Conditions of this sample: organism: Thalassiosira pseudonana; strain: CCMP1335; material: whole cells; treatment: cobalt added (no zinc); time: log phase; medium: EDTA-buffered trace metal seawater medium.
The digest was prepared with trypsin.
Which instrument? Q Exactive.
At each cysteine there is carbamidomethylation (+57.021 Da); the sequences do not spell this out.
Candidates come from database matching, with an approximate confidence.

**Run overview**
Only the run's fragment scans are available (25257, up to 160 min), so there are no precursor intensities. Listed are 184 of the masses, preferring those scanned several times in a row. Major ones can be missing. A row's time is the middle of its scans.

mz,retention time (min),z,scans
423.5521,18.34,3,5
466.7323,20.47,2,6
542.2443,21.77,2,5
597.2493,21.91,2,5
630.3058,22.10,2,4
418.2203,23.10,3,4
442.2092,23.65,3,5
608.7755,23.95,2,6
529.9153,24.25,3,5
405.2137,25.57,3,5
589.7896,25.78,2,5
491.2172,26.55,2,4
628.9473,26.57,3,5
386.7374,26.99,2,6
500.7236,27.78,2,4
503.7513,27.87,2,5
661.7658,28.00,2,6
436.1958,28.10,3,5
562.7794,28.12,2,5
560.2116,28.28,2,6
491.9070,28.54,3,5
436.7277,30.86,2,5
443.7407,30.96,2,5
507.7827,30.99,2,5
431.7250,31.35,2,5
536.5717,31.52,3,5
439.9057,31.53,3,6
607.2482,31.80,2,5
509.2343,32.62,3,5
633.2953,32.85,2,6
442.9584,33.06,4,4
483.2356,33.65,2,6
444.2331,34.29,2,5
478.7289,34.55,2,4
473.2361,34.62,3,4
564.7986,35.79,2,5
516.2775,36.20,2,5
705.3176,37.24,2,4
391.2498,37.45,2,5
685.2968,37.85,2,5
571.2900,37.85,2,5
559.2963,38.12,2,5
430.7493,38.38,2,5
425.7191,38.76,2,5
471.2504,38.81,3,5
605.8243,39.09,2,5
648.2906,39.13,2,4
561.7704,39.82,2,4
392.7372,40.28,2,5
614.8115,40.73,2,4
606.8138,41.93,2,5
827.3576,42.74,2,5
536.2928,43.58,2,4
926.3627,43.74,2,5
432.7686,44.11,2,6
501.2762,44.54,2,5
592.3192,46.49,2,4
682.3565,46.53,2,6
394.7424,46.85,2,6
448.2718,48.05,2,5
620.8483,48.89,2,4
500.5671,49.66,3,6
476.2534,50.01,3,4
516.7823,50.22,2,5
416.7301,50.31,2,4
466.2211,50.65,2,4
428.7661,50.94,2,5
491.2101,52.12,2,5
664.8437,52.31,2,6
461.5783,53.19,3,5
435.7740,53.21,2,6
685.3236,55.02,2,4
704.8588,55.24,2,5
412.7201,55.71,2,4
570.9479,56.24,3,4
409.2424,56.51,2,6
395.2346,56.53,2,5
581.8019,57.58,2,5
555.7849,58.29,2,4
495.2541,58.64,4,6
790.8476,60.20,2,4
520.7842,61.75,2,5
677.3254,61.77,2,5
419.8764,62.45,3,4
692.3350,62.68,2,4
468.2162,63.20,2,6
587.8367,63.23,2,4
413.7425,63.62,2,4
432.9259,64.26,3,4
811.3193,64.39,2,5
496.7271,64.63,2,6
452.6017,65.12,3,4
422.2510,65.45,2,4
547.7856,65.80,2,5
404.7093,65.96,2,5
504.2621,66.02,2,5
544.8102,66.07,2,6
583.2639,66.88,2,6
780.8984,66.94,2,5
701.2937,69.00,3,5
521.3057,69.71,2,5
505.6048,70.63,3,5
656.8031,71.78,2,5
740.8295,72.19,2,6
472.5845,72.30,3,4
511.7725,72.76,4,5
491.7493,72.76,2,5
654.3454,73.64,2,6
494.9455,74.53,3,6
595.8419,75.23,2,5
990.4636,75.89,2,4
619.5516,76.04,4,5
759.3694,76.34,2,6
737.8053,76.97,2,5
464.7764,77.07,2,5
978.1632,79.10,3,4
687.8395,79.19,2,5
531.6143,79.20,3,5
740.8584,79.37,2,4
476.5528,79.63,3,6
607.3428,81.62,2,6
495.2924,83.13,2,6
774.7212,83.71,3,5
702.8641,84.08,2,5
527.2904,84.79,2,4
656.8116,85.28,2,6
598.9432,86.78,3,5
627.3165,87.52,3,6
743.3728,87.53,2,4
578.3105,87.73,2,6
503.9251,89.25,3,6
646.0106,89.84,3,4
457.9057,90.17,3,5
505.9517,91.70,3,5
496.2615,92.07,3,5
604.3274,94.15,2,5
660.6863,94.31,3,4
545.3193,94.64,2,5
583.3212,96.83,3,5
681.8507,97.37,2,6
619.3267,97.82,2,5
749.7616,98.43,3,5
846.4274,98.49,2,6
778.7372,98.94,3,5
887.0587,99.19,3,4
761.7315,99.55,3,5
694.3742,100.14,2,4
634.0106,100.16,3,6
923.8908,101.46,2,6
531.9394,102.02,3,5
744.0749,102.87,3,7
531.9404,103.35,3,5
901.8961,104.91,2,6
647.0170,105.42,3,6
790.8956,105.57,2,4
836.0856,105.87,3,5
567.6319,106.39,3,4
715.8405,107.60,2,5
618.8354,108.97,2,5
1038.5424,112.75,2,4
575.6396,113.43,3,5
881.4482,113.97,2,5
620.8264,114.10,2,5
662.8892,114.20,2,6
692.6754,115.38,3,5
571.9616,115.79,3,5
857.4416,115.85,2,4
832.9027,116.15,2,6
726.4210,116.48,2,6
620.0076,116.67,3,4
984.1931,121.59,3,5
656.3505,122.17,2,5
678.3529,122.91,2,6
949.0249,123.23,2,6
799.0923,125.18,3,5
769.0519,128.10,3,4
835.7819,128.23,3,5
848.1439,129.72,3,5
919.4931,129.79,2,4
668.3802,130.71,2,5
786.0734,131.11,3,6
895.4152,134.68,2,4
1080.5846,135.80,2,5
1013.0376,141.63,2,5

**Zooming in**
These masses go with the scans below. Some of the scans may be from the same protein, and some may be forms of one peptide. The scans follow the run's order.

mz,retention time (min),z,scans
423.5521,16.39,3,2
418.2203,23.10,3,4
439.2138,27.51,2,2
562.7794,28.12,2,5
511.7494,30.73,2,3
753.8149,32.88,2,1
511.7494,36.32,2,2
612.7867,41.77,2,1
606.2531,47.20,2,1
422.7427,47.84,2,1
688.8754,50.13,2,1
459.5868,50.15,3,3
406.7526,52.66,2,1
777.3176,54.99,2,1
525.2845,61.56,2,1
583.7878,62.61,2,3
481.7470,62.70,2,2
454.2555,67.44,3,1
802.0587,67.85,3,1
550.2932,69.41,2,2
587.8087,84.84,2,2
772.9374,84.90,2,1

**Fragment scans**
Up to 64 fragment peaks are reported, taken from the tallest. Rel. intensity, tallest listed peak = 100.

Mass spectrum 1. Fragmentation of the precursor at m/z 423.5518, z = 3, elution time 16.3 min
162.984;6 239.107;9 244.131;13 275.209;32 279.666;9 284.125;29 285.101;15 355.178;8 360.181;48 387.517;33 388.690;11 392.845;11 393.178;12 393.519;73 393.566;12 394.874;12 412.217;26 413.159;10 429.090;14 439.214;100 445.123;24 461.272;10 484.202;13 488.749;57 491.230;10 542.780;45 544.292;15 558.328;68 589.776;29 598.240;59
Peak identities: 275.21 [y2], 279.67 [y5^2], 284.13 [int. PAD], 285.10 [b2], 412.22 [int. PADK], 413.16 [b3], 461.27 [y4], 484.20 [b4], 558.33 [y5], 598.24 [b5]
Hits:
* HM[Oxidation]QANLPADKK | secure, 99%
Source protein: H15 domain-containing protein (THAPSDRAFT_9992, B8CCV4, Thalassiosira pseudonana)

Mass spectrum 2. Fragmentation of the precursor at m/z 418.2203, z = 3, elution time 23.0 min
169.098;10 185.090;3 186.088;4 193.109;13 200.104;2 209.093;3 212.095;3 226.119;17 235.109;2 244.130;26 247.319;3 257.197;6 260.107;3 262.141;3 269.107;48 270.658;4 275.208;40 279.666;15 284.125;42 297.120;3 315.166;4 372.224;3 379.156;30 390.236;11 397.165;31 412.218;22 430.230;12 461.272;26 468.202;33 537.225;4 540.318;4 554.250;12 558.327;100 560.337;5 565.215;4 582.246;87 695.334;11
Relative to scan 1, the neutral mass is about 15.99 Da lighter. Recurring here: scan 1's y2, y4, y5 and y5^2. Shifted by that mass: scan 1's b2 to 269.11, b3 to 397.17, b4 to 468.20, b5 to 582.25.
Peak identities: 169.10 [int. PA], 186.09 [int. AN], 200.10 [int. QA], 244.13 [int. DK], 257.20 [y2-18], 260.11 [int. MQ], 269.11 [b2], 270.66 [y5-18^2], 275.21 [y2], 279.67 [y5^2], 284.13 [int. PAD], 315.17 [int. ADK], 372.22 [y3-18], 379.16 [b3-18], 390.24 [y3], 397.17 [b3], 412.22 [p-18^3], 461.27 [y4], 468.20 [b4], 540.32 [y5-18], 554.25 [a5], 558.33 [y5], 565.22 [b5-17], 582.25 [b5], 695.33 [b6]
Hits:
* HMQANLPADKK | secure, 99%
Source protein: H15 domain-containing protein (THAPSDRAFT_9992, B8CCV4, Thalassiosira pseudonana)

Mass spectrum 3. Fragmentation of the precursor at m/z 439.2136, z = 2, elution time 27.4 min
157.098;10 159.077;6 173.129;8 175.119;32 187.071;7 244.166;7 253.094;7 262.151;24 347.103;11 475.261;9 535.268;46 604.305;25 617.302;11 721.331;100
Peak identities: 157.10 [b2], 159.08 [int. GE-28], 175.12 [y1], 187.07 [int. GE], 262.15 [y2], 347.10 [int. GEC], 535.27 [y4], 721.33 [y6]
Hits:
* GVGECISR | secure, 99%
Source protein: Mitochondrial carrier protein (THAPS_16746, B5YM46, Thalassiosira pseudonana)

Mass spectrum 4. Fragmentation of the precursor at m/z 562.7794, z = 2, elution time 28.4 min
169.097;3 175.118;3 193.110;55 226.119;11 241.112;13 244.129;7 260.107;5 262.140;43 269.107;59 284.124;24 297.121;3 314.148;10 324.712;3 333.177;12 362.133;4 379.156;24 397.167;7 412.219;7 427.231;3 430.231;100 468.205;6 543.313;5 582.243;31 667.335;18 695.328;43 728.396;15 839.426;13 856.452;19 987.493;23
Against scan 2, the neutral mass is about 128.09 Da lighter. Recurring here: that scan's b2, b3, b4, b5 and b6. Moved by the same mass: scan 2's y3 to 262.14 (y2 here), y4 to 333.18 (y3 here), y5 to 430.23 (y4 here).
Peak identities: 169.10 [int. PA], 241.11 [a2], 244.13 [y2-18], 260.11 [int. MQ], 262.14 [y2], 269.11 [b2], 284.12 [int. PAD], 314.15 [int. QAN], 333.18 [y3], 379.16 [b3-18], 397.17 [b3], 412.22 [y4-18], 427.23 [int. QANL], 430.23 [y4], 468.21 [b4], 543.31 [y5], 582.24 [b5], 667.34 [a6], 695.33 [b6], 728.40 [y7], 839.43 [y8-17], 856.45 [y8], 987.49 [y9]
Hits:
* HMQANLPADK | secure, 99%
Source protein: H15 domain-containing protein (THAPSDRAFT_9992, B8CCV4, Thalassiosira pseudonana)

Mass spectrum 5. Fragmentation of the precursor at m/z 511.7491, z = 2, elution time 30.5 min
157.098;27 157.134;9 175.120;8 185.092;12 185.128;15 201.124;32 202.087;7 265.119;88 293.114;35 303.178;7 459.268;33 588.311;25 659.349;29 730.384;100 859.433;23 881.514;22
Peak identities: 175.12 [y1], 265.12 [a2], 293.11 [b2], 459.27 [y4], 588.31 [y5], 659.35 [y6], 730.38 [y7], 859.43 [y8]
Hits:
* YEAAEGNLR | secure, 99%
Source protein: Coatomer subunit epsilon (COP6, B8BXY9, Thalassiosira pseudonana)

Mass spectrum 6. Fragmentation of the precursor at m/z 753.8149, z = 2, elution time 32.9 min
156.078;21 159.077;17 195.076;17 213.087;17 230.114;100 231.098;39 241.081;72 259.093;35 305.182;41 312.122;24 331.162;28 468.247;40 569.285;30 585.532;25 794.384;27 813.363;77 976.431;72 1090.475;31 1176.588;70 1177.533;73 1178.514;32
Peak identities: 159.08 [int. AS], 231.10 [a2], 241.08 [b2-18], 259.09 [b2], 305.18 [y3], 312.12 [b3-18], 468.25 [y4], 569.29 [y5], 813.36 [y7], 976.43 [y8], 1090.48 [y9]
Hits:
* EEASNYDETYGTK | secure, 99%
Source protein: Proteasome subunit alpha type (PSA3, B8BSH2, Thalassiosira pseudonana)

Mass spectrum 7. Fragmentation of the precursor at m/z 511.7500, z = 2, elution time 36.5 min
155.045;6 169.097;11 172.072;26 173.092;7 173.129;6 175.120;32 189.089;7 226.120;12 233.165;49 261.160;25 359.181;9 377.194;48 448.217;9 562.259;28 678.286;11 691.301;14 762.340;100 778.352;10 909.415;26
Peak identities: 172.07 [int. NG], 175.12 [y1], 233.17 [a2], 261.16 [b2], 448.22 [y4], 562.26 [y5], 691.30 [y6], 762.34 [y7], 909.42 [y8]
Hits:
* LFAENGTDR | secure, 99%
Source protein: Carbamoyl-phosphate synthase (glutamine-hydrolyzing) (THAPSDRAFT_24248, B8C8T5, Thalassiosira pseudonana)

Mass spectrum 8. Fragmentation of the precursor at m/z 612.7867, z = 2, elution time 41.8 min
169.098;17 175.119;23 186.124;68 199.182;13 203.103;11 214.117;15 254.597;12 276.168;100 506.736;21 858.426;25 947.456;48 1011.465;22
Peak identities: 175.12 [y1], 186.12 [a2], 214.12 [b2], 276.17 [y2], 947.46 [y9-64], 1011.47 [y9]
Hits:
* NVPGM[Oxidation]YGVDTR | probable, 90%
Source protein: Carbamoyl-phosphate synthase (glutamine-hydrolyzing) (THAPSDRAFT_24248, B8C8T5, Thalassiosira pseudonana)

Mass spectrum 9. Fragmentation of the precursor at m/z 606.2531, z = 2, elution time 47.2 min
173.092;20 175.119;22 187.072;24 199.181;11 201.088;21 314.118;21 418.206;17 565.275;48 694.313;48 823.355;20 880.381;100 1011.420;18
Peak identities: 173.09 [a2], 175.12 [y1], 187.07 [int. GE], 201.09 [b2], 314.12 [b3-18], 418.21 [y4], 565.28 [y5], 694.31 [y6], 823.36 [y7], 880.38 [y8], 1011.42 [y9]
Hits:
* EAMGEEFGGER | secure, 99%
Source protein: Coatomer subunit epsilon (COP6, B8BXY9, Thalassiosira pseudonana)

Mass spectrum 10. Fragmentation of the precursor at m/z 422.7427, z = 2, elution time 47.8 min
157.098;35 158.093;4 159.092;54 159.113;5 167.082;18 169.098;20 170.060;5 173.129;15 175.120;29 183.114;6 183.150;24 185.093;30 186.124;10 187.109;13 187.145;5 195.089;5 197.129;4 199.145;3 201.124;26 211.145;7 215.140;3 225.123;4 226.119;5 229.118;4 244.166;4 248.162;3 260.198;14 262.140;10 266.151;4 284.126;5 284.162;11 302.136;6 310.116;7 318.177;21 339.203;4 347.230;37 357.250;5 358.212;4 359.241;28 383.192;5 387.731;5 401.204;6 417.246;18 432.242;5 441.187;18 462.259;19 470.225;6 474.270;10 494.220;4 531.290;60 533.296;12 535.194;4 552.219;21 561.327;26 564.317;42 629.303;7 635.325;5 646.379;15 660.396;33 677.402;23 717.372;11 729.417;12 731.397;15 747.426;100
Peak identities: 157.10 [a2], 167.08 [b2-18], 185.09 [b2], 260.20 [y2], 266.15 [b3-18], 284.13 [int. VDS-18], 284.16 [b3], 302.14 [int. VDS], 347.23 [y3], 401.20 [int. SVVD], 462.26 [y4], 561.33 [y5], 660.40 [y6], 729.42 [y7-18], 747.43 [y7]
Hits:
* PSVVDSLK | secure, 99%
Source protein: Coatomer subunit epsilon (COP6, B8BXY9, Thalassiosira pseudonana)

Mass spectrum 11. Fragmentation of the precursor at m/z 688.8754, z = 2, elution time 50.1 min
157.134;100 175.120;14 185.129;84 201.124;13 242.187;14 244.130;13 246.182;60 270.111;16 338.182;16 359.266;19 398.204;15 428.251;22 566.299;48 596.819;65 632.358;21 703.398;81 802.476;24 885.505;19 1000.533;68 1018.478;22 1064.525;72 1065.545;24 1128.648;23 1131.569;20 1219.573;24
Peak identities: 157.13 [a2], 185.13 [b2], 242.19 [int. LK], 244.13 [int. KD], 246.18 [y2], 359.27 [y3], 428.25 [b4], 566.30 [b11^2], 596.82 [y11^2], 632.36 [y6], 703.40 [y7], 802.48 [y8], 885.51 [y9-64], 1000.53 [y10-64], 1018.48 [b10], 1064.53 [y10], 1131.57 [b11]
Hits:
* ALKDM[Oxidation]VASGELVK | secure, 99%
Source protein: H15 domain-containing protein (THAPSDRAFT_9992, B8CCV4, Thalassiosira pseudonana)

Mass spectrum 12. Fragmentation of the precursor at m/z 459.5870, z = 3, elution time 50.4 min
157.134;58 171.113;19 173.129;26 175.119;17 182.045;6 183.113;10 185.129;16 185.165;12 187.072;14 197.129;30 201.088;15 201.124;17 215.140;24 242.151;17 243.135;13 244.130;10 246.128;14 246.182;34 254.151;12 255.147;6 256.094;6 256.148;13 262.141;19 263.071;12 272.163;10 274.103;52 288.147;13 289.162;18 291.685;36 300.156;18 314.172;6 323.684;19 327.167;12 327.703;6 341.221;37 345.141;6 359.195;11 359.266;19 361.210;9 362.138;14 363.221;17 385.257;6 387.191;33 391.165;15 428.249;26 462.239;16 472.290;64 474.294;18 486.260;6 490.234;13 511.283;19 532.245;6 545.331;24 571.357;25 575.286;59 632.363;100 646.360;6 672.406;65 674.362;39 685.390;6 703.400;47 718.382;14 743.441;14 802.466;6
Same neutral mass as scan 11, at another charge and at about the same time. Recurring here: scan 11's b2, b4, y2, y3, y6, y7 and y8.
Peak identities: 157.13 [a2], 185.13 [b2], 246.18 [y2], 256.09 [int. SGE-18], 274.10 [int. SGE], 288.15 [b5^2], 300.16 [int. GEL], 345.14 [int. ASGE], 359.27 [y3], 362.14 [int. DM[Oxidation]V], 387.19 [int. SGEL], 391.17 [int. KDM[Oxidation]], 428.25 [b4], 490.23 [int. KDM[Oxidation]V], 545.33 [y5], 575.29 [b5], 632.36 [y6], 646.36 [a6], 674.36 [b6], 685.39 [y7-18], 703.40 [y7], 802.47 [y8]
Hits:
* ALKDM[Oxidation]VASGELVK | secure, 99%
Source protein: H15 domain-containing protein (THAPSDRAFT_9992, B8CCV4, Thalassiosira pseudonana)

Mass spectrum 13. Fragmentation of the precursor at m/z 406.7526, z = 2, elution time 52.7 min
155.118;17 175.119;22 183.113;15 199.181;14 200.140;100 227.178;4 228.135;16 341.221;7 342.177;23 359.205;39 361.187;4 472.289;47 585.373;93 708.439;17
Peak identities: 175.12 [y1], 199.18 [int. II-28], 200.14 [a2], 227.18 [int. II], 228.14 [b2], 341.22 [b3], 342.18 [y3-17], 359.21 [y3], 472.29 [y4], 585.37 [y5]
Hits:
* NIILPSR | probable, 95%
Source protein: peptidylprolyl isomerase (THAPSDRAFT_33855, B8BZS4, Thalassiosira pseudonana)

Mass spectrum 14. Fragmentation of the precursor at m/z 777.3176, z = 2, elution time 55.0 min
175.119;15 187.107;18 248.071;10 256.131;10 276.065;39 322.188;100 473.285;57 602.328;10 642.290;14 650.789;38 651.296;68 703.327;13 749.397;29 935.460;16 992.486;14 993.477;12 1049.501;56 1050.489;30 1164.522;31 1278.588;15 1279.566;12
Peak identities: 175.12 [y1], 248.07 [a2], 276.07 [b2], 473.29 [y4], 602.33 [y5], 749.40 [y6], 935.46 [y8], 992.49 [y9], 1049.50 [y10], 1164.52 [y11], 1278.59 [y12]
Hits:
* DCNDGGGEFEGLQR | secure, 99%
Source protein: Man1/Src1 C-terminal domain-containing protein (THAPSDRAFT_21469, B8BVF4, Thalassiosira pseudonana)

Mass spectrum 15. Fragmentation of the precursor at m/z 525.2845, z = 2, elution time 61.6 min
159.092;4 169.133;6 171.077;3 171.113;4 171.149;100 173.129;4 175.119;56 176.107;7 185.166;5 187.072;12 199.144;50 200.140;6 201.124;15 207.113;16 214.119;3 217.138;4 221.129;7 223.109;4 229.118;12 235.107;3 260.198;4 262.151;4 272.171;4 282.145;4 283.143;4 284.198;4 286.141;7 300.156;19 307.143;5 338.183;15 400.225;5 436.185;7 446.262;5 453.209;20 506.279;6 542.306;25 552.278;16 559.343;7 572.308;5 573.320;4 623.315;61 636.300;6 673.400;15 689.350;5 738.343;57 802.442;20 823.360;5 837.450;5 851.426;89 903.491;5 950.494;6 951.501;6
Peak identities: 171.11 [int. AV], 171.15 [a2], 175.12 [y1], 187.07 [int. DA], 199.14 [b2], 201.12 [int. LD-28], 229.12 [int. LD], 286.14 [int. DAV], 300.16 [int. LDA], 436.19 [y3-17], 453.21 [y3], 552.28 [y4], 623.32 [y5], 738.34 [y6], 851.43 [y7], 950.49 [y8], 951.50 [y8 M+1]
Hits:
* VVLDAVYDR | secure, 99%
Source protein: Man1/Src1 C-terminal domain-containing protein (THAPSDRAFT_21469, B8BVF4, Thalassiosira pseudonana)

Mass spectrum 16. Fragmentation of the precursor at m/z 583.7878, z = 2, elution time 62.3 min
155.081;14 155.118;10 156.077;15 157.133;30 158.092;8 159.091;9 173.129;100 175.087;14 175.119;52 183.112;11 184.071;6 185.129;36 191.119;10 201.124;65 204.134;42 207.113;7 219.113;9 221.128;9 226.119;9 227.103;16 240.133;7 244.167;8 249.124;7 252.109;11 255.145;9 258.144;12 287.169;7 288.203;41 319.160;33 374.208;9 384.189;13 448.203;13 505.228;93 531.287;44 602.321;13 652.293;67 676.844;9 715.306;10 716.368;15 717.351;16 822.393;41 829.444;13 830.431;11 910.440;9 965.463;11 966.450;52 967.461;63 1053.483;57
Peak identities: 173.13 [a2], 183.11 [b2-18], 201.12 [b2], 204.13 [y2], 240.13 [b3-18], 258.14 [b3], 319.16 [y3], 384.19 [b5-18], 448.20 [y4], 505.23 [y5], 652.29 [y6], 822.39 [y8], 966.45 [y10], 967.46 [y10 M+1], 1053.48 [y11]
Hits:
* LSGSGLFGEDGK | secure, 99%
Source protein: Mitochondrial carrier protein (THAPS_16746, B5YM46, Thalassiosira pseudonana)

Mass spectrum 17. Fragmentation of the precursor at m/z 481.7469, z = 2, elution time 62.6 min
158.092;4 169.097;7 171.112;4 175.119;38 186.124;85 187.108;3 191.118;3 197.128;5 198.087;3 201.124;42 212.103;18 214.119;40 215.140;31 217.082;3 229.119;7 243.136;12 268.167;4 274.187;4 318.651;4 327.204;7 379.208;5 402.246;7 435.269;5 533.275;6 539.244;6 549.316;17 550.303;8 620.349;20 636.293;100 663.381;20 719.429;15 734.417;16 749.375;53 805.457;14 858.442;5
Peak identities: 158.09 [y1-17], 175.12 [y1], 186.12 [a2], 214.12 [b2], 318.65 [y5^2], 327.20 [b3], 379.21 [y3], 539.24 [y4], 636.29 [y5], 749.38 [y6]
Hits:
* NVLPCGFR | secure, 99%
Source protein: RL32, ribosomal protein 32 60S large ribosomal subunit (RL32, B8C9W9, Thalassiosira pseudonana)

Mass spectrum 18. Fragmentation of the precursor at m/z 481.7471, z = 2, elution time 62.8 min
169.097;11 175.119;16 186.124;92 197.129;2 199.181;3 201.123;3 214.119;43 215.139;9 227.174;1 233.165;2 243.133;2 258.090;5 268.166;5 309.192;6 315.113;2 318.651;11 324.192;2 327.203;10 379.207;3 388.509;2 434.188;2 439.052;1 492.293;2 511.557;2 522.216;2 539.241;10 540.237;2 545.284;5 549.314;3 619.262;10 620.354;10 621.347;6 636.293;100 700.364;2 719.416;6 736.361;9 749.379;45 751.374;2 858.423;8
Same precursor as scan 17 and at about the same time. The peaks in common include scan 17's b2, b3, y1, y3, y4, y5, y5^2 and y6.
Peak identities: 175.12 [y1], 186.12 [a2], 214.12 [b2], 258.09 [int. PC], 309.19 [b3-18], 315.11 [int. PCG], 318.65 [y5^2], 327.20 [b3], 379.21 [y3], 522.22 [y4-17], 539.24 [y4], 619.26 [y5-17], 636.29 [y5], 749.38 [y6]
Hits:
* NVLPCGFR | secure, 99%
Source protein: RL32, ribosomal protein 32 60S large ribosomal subunit (RL32, B8C9W9, Thalassiosira pseudonana)

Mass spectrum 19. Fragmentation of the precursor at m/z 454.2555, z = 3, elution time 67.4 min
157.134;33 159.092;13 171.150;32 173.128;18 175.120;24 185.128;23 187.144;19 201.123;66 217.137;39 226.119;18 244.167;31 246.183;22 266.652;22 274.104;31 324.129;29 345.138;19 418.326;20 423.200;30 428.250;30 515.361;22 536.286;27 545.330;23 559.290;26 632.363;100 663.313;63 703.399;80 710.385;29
Against scan 11, the neutral mass is about 15.99 Da lighter. The peaks in common include scan 11's b2, b4, y2, y6 and y7.
Peak identities: 157.13 [a2], 185.13 [b2], 246.18 [y2], 274.10 [int. SGE], 345.14 [int. ASGE], 428.25 [b4], 545.33 [y5], 559.29 [b5], 632.36 [y6], 703.40 [y7]
Hits:
* ALKDMVASGELVK | secure, 99%
Source protein: H15 domain-containing protein (THAPSDRAFT_9992, B8CCV4, Thalassiosira pseudonana)

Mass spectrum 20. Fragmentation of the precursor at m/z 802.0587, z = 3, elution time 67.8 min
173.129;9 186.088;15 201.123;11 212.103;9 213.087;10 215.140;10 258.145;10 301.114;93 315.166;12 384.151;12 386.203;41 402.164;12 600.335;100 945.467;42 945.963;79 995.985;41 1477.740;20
Peak identities: 173.13 [int. SI-28], 186.09 [b3], 201.12 [int. SI], 212.10 [int. PN], 213.09 [int. PD], 215.14 [int. IT], 258.15 [y2-18], 301.11 [b4], 600.34 [y5], 945.47 [y17^2], 945.96 [y17^2 M+1], 995.99 [y18^2], 1477.74 [y13]
Hits:
* AGGDITPDSIGTTNFNKDPNLEK | probable, 90%
Source protein: PPIase cyclophilin-type domain-containing protein (THAPSDRAFT_7617, B8C713, Thalassiosira pseudonana)

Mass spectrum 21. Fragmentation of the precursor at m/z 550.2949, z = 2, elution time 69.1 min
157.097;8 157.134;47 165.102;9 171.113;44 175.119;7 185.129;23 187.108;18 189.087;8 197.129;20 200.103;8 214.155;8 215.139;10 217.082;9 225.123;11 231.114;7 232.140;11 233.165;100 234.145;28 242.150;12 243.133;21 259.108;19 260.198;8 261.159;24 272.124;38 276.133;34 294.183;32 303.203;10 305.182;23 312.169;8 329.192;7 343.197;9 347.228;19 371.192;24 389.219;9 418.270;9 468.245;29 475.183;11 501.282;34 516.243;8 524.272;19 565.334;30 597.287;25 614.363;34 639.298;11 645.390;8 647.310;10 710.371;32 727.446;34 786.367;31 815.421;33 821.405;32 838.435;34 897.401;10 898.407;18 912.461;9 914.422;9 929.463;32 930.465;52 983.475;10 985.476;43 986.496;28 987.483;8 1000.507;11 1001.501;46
Peak identities: 233.17 [a2], 234.15 [y2], 261.16 [b2], 305.18 [y3], 371.19 [int. QIE], 389.22 [b3], 468.25 [y4], 597.29 [y5], 710.37 [y6], 821.41 [y7-17], 838.44 [y7]
Hits:
* IFQIEYASK isolated at M+1 | secure, 99%
Source protein: Proteasome subunit alpha type (PSA3, B8BSH2, Thalassiosira pseudonana)

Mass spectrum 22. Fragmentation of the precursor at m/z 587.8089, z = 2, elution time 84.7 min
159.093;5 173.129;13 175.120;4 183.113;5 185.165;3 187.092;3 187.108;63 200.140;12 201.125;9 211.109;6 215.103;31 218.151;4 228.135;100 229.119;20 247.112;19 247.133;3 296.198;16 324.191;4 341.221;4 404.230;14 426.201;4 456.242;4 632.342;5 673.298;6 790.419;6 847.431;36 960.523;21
Peak identities: 159.09 [immonium W], 187.11 [a2], 200.14 [y2-18], 201.13 [y2-17], 211.11 [int. VE-18], 215.10 [b2], 218.15 [y2], 229.12 [int. VE], 404.23 [y3], 632.34 [y5], 790.42 [y7], 847.43 [y8], 960.52 [y9]
Hits:
* DVIGSAVEWAK | secure, 99%
Source protein: Proteasome subunit alpha type (PSA3, B8BSH2, Thalassiosira pseudonana)

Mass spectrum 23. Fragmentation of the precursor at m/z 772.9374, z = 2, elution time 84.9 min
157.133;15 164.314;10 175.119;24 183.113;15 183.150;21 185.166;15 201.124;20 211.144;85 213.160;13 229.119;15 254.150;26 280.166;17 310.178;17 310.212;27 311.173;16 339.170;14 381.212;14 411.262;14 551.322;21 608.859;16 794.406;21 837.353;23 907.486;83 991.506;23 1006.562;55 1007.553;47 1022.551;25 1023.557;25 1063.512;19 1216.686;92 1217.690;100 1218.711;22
Peak identities: 183.11 [b2-18], 183.15 [int. PL-28], 185.17 [int. LV-28], 201.12 [b2], 211.14 [int. PL], 213.16 [int. LV], 310.18 [y2], 310.21 [int. PLV], 311.17 [b3-18], 381.21 [y3], 551.32 [y5], 608.86 [y11^2], 794.41 [y7], 907.49 [y8], 1006.56 [y9], 1216.69 [y11], 1217.69 [b12-18]
Hits:
* ISQPLVLQDGLAYK | secure, 99%
Source protein: Carbamoyl-phosphate synthase (glutamine-hydrolyzing) (THAPSDRAFT_24248, B8C8T5, Thalassiosira pseudonana)

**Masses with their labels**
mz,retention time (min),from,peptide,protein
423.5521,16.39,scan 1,HM[Oxidation]QANLPADKK,H15 domain-containing protein (B8CCV4)
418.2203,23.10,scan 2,HMQANLPADKK,H15 domain-containing protein (B8CCV4)
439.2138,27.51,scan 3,GVGECISR,Mitochondrial carrier protein (B5YM46)
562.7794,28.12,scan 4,HMQANLPADK,H15 domain-containing protein (B8CCV4)
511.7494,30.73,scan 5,YEAAEGNLR,COP6
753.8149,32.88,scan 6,EEASNYDETYGTK,PSA3
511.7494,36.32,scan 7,LFAENGTDR,Carbamoyl-phosphate synthase (glutamine-hydrolyzing) (B8C8T5)
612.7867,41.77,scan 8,NVPGM[Oxidation]YGVDTR,Carbamoyl-phosphate synthase (glutamine-hydrolyzing) (B8C8T5)
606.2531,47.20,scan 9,EAMGEEFGGER,COP6
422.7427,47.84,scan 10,PSVVDSLK,COP6
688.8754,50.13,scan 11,ALKDM[Oxidation]VASGELVK,H15 domain-containing protein (B8CCV4)
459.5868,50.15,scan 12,ALKDM[Oxidation]VASGELVK,H15 domain-containing protein (B8CCV4)
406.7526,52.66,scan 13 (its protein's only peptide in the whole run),NIILPSR,peptidylprolyl isomerase (B8BZS4) (rests on one peptide)
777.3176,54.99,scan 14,DCNDGGGEFEGLQR,Man1/Src1 C-terminal domain-containing protein (B8BVF4)
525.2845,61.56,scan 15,VVLDAVYDR,Man1/Src1 C-terminal domain-containing protein (B8BVF4)
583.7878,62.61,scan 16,LSGSGLFGEDGK,Mitochondrial carrier protein (B5YM46)
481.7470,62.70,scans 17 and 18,NVLPCGFR,RL32
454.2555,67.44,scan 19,ALKDMVASGELVK,H15 domain-containing protein (B8CCV4)
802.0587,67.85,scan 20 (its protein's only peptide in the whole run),AGGDITPDSIGTTNFNKDPNLEK,PPIase cyclophilin-type domain-containing protein (B8C713) (rests on one peptide)
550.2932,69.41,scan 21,IFQIEYASK isolated at M+1,PSA3
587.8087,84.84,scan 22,DVIGSAVEWAK,PSA3
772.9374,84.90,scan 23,ISQPLVLQDGLAYK,Carbamoyl-phosphate synthase (glutamine-hydrolyzing) (B8C8T5)

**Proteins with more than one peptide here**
- Scans 1, 2, 4, 11, 12 and 19: 3 peptides of H15 domain-containing protein (THAPSDRAFT_9992, B8CCV4, Thalassiosira pseudonana). These scans cover residues 70-80 and 89-101 of its 207 residues.
- Scans 3 and 16: 2 peptides of Mitochondrial carrier protein (THAPS_16746, B5YM46, Thalassiosira pseudonana). These scans cover residues 144-151 and 190-201 of its 291 residues.
- Scans 5, 9 and 10: 3 peptides of Coatomer subunit epsilon (COP6, B8BXY9, Thalassiosira pseudonana). These scans cover residues 90-97 and 224-243 of its 303 residues.
- Scans 6, 21 and 22: 3 peptides of Proteasome subunit alpha type (PSA3, B8BSH2, Thalassiosira pseudonana). These scans cover residues 21-29, 95-107 and 246-256 of its 274 residues.
- Scans 7, 8 and 23: 3 peptides of Carbamoyl-phosphate synthase (glutamine-hydrolyzing) (THAPSDRAFT_24248, B8C8T5, Thalassiosira pseudonana). These scans cover residues 132-142, 384-397 and 880-888 of its 1535 residues.
- Scans 14 and 15: 2 peptides of Man1/Src1 C-terminal domain-containing protein (THAPSDRAFT_21469, B8BVF4, Thalassiosira pseudonana). These scans cover residues 642-655 and 853-861 of its 967 residues.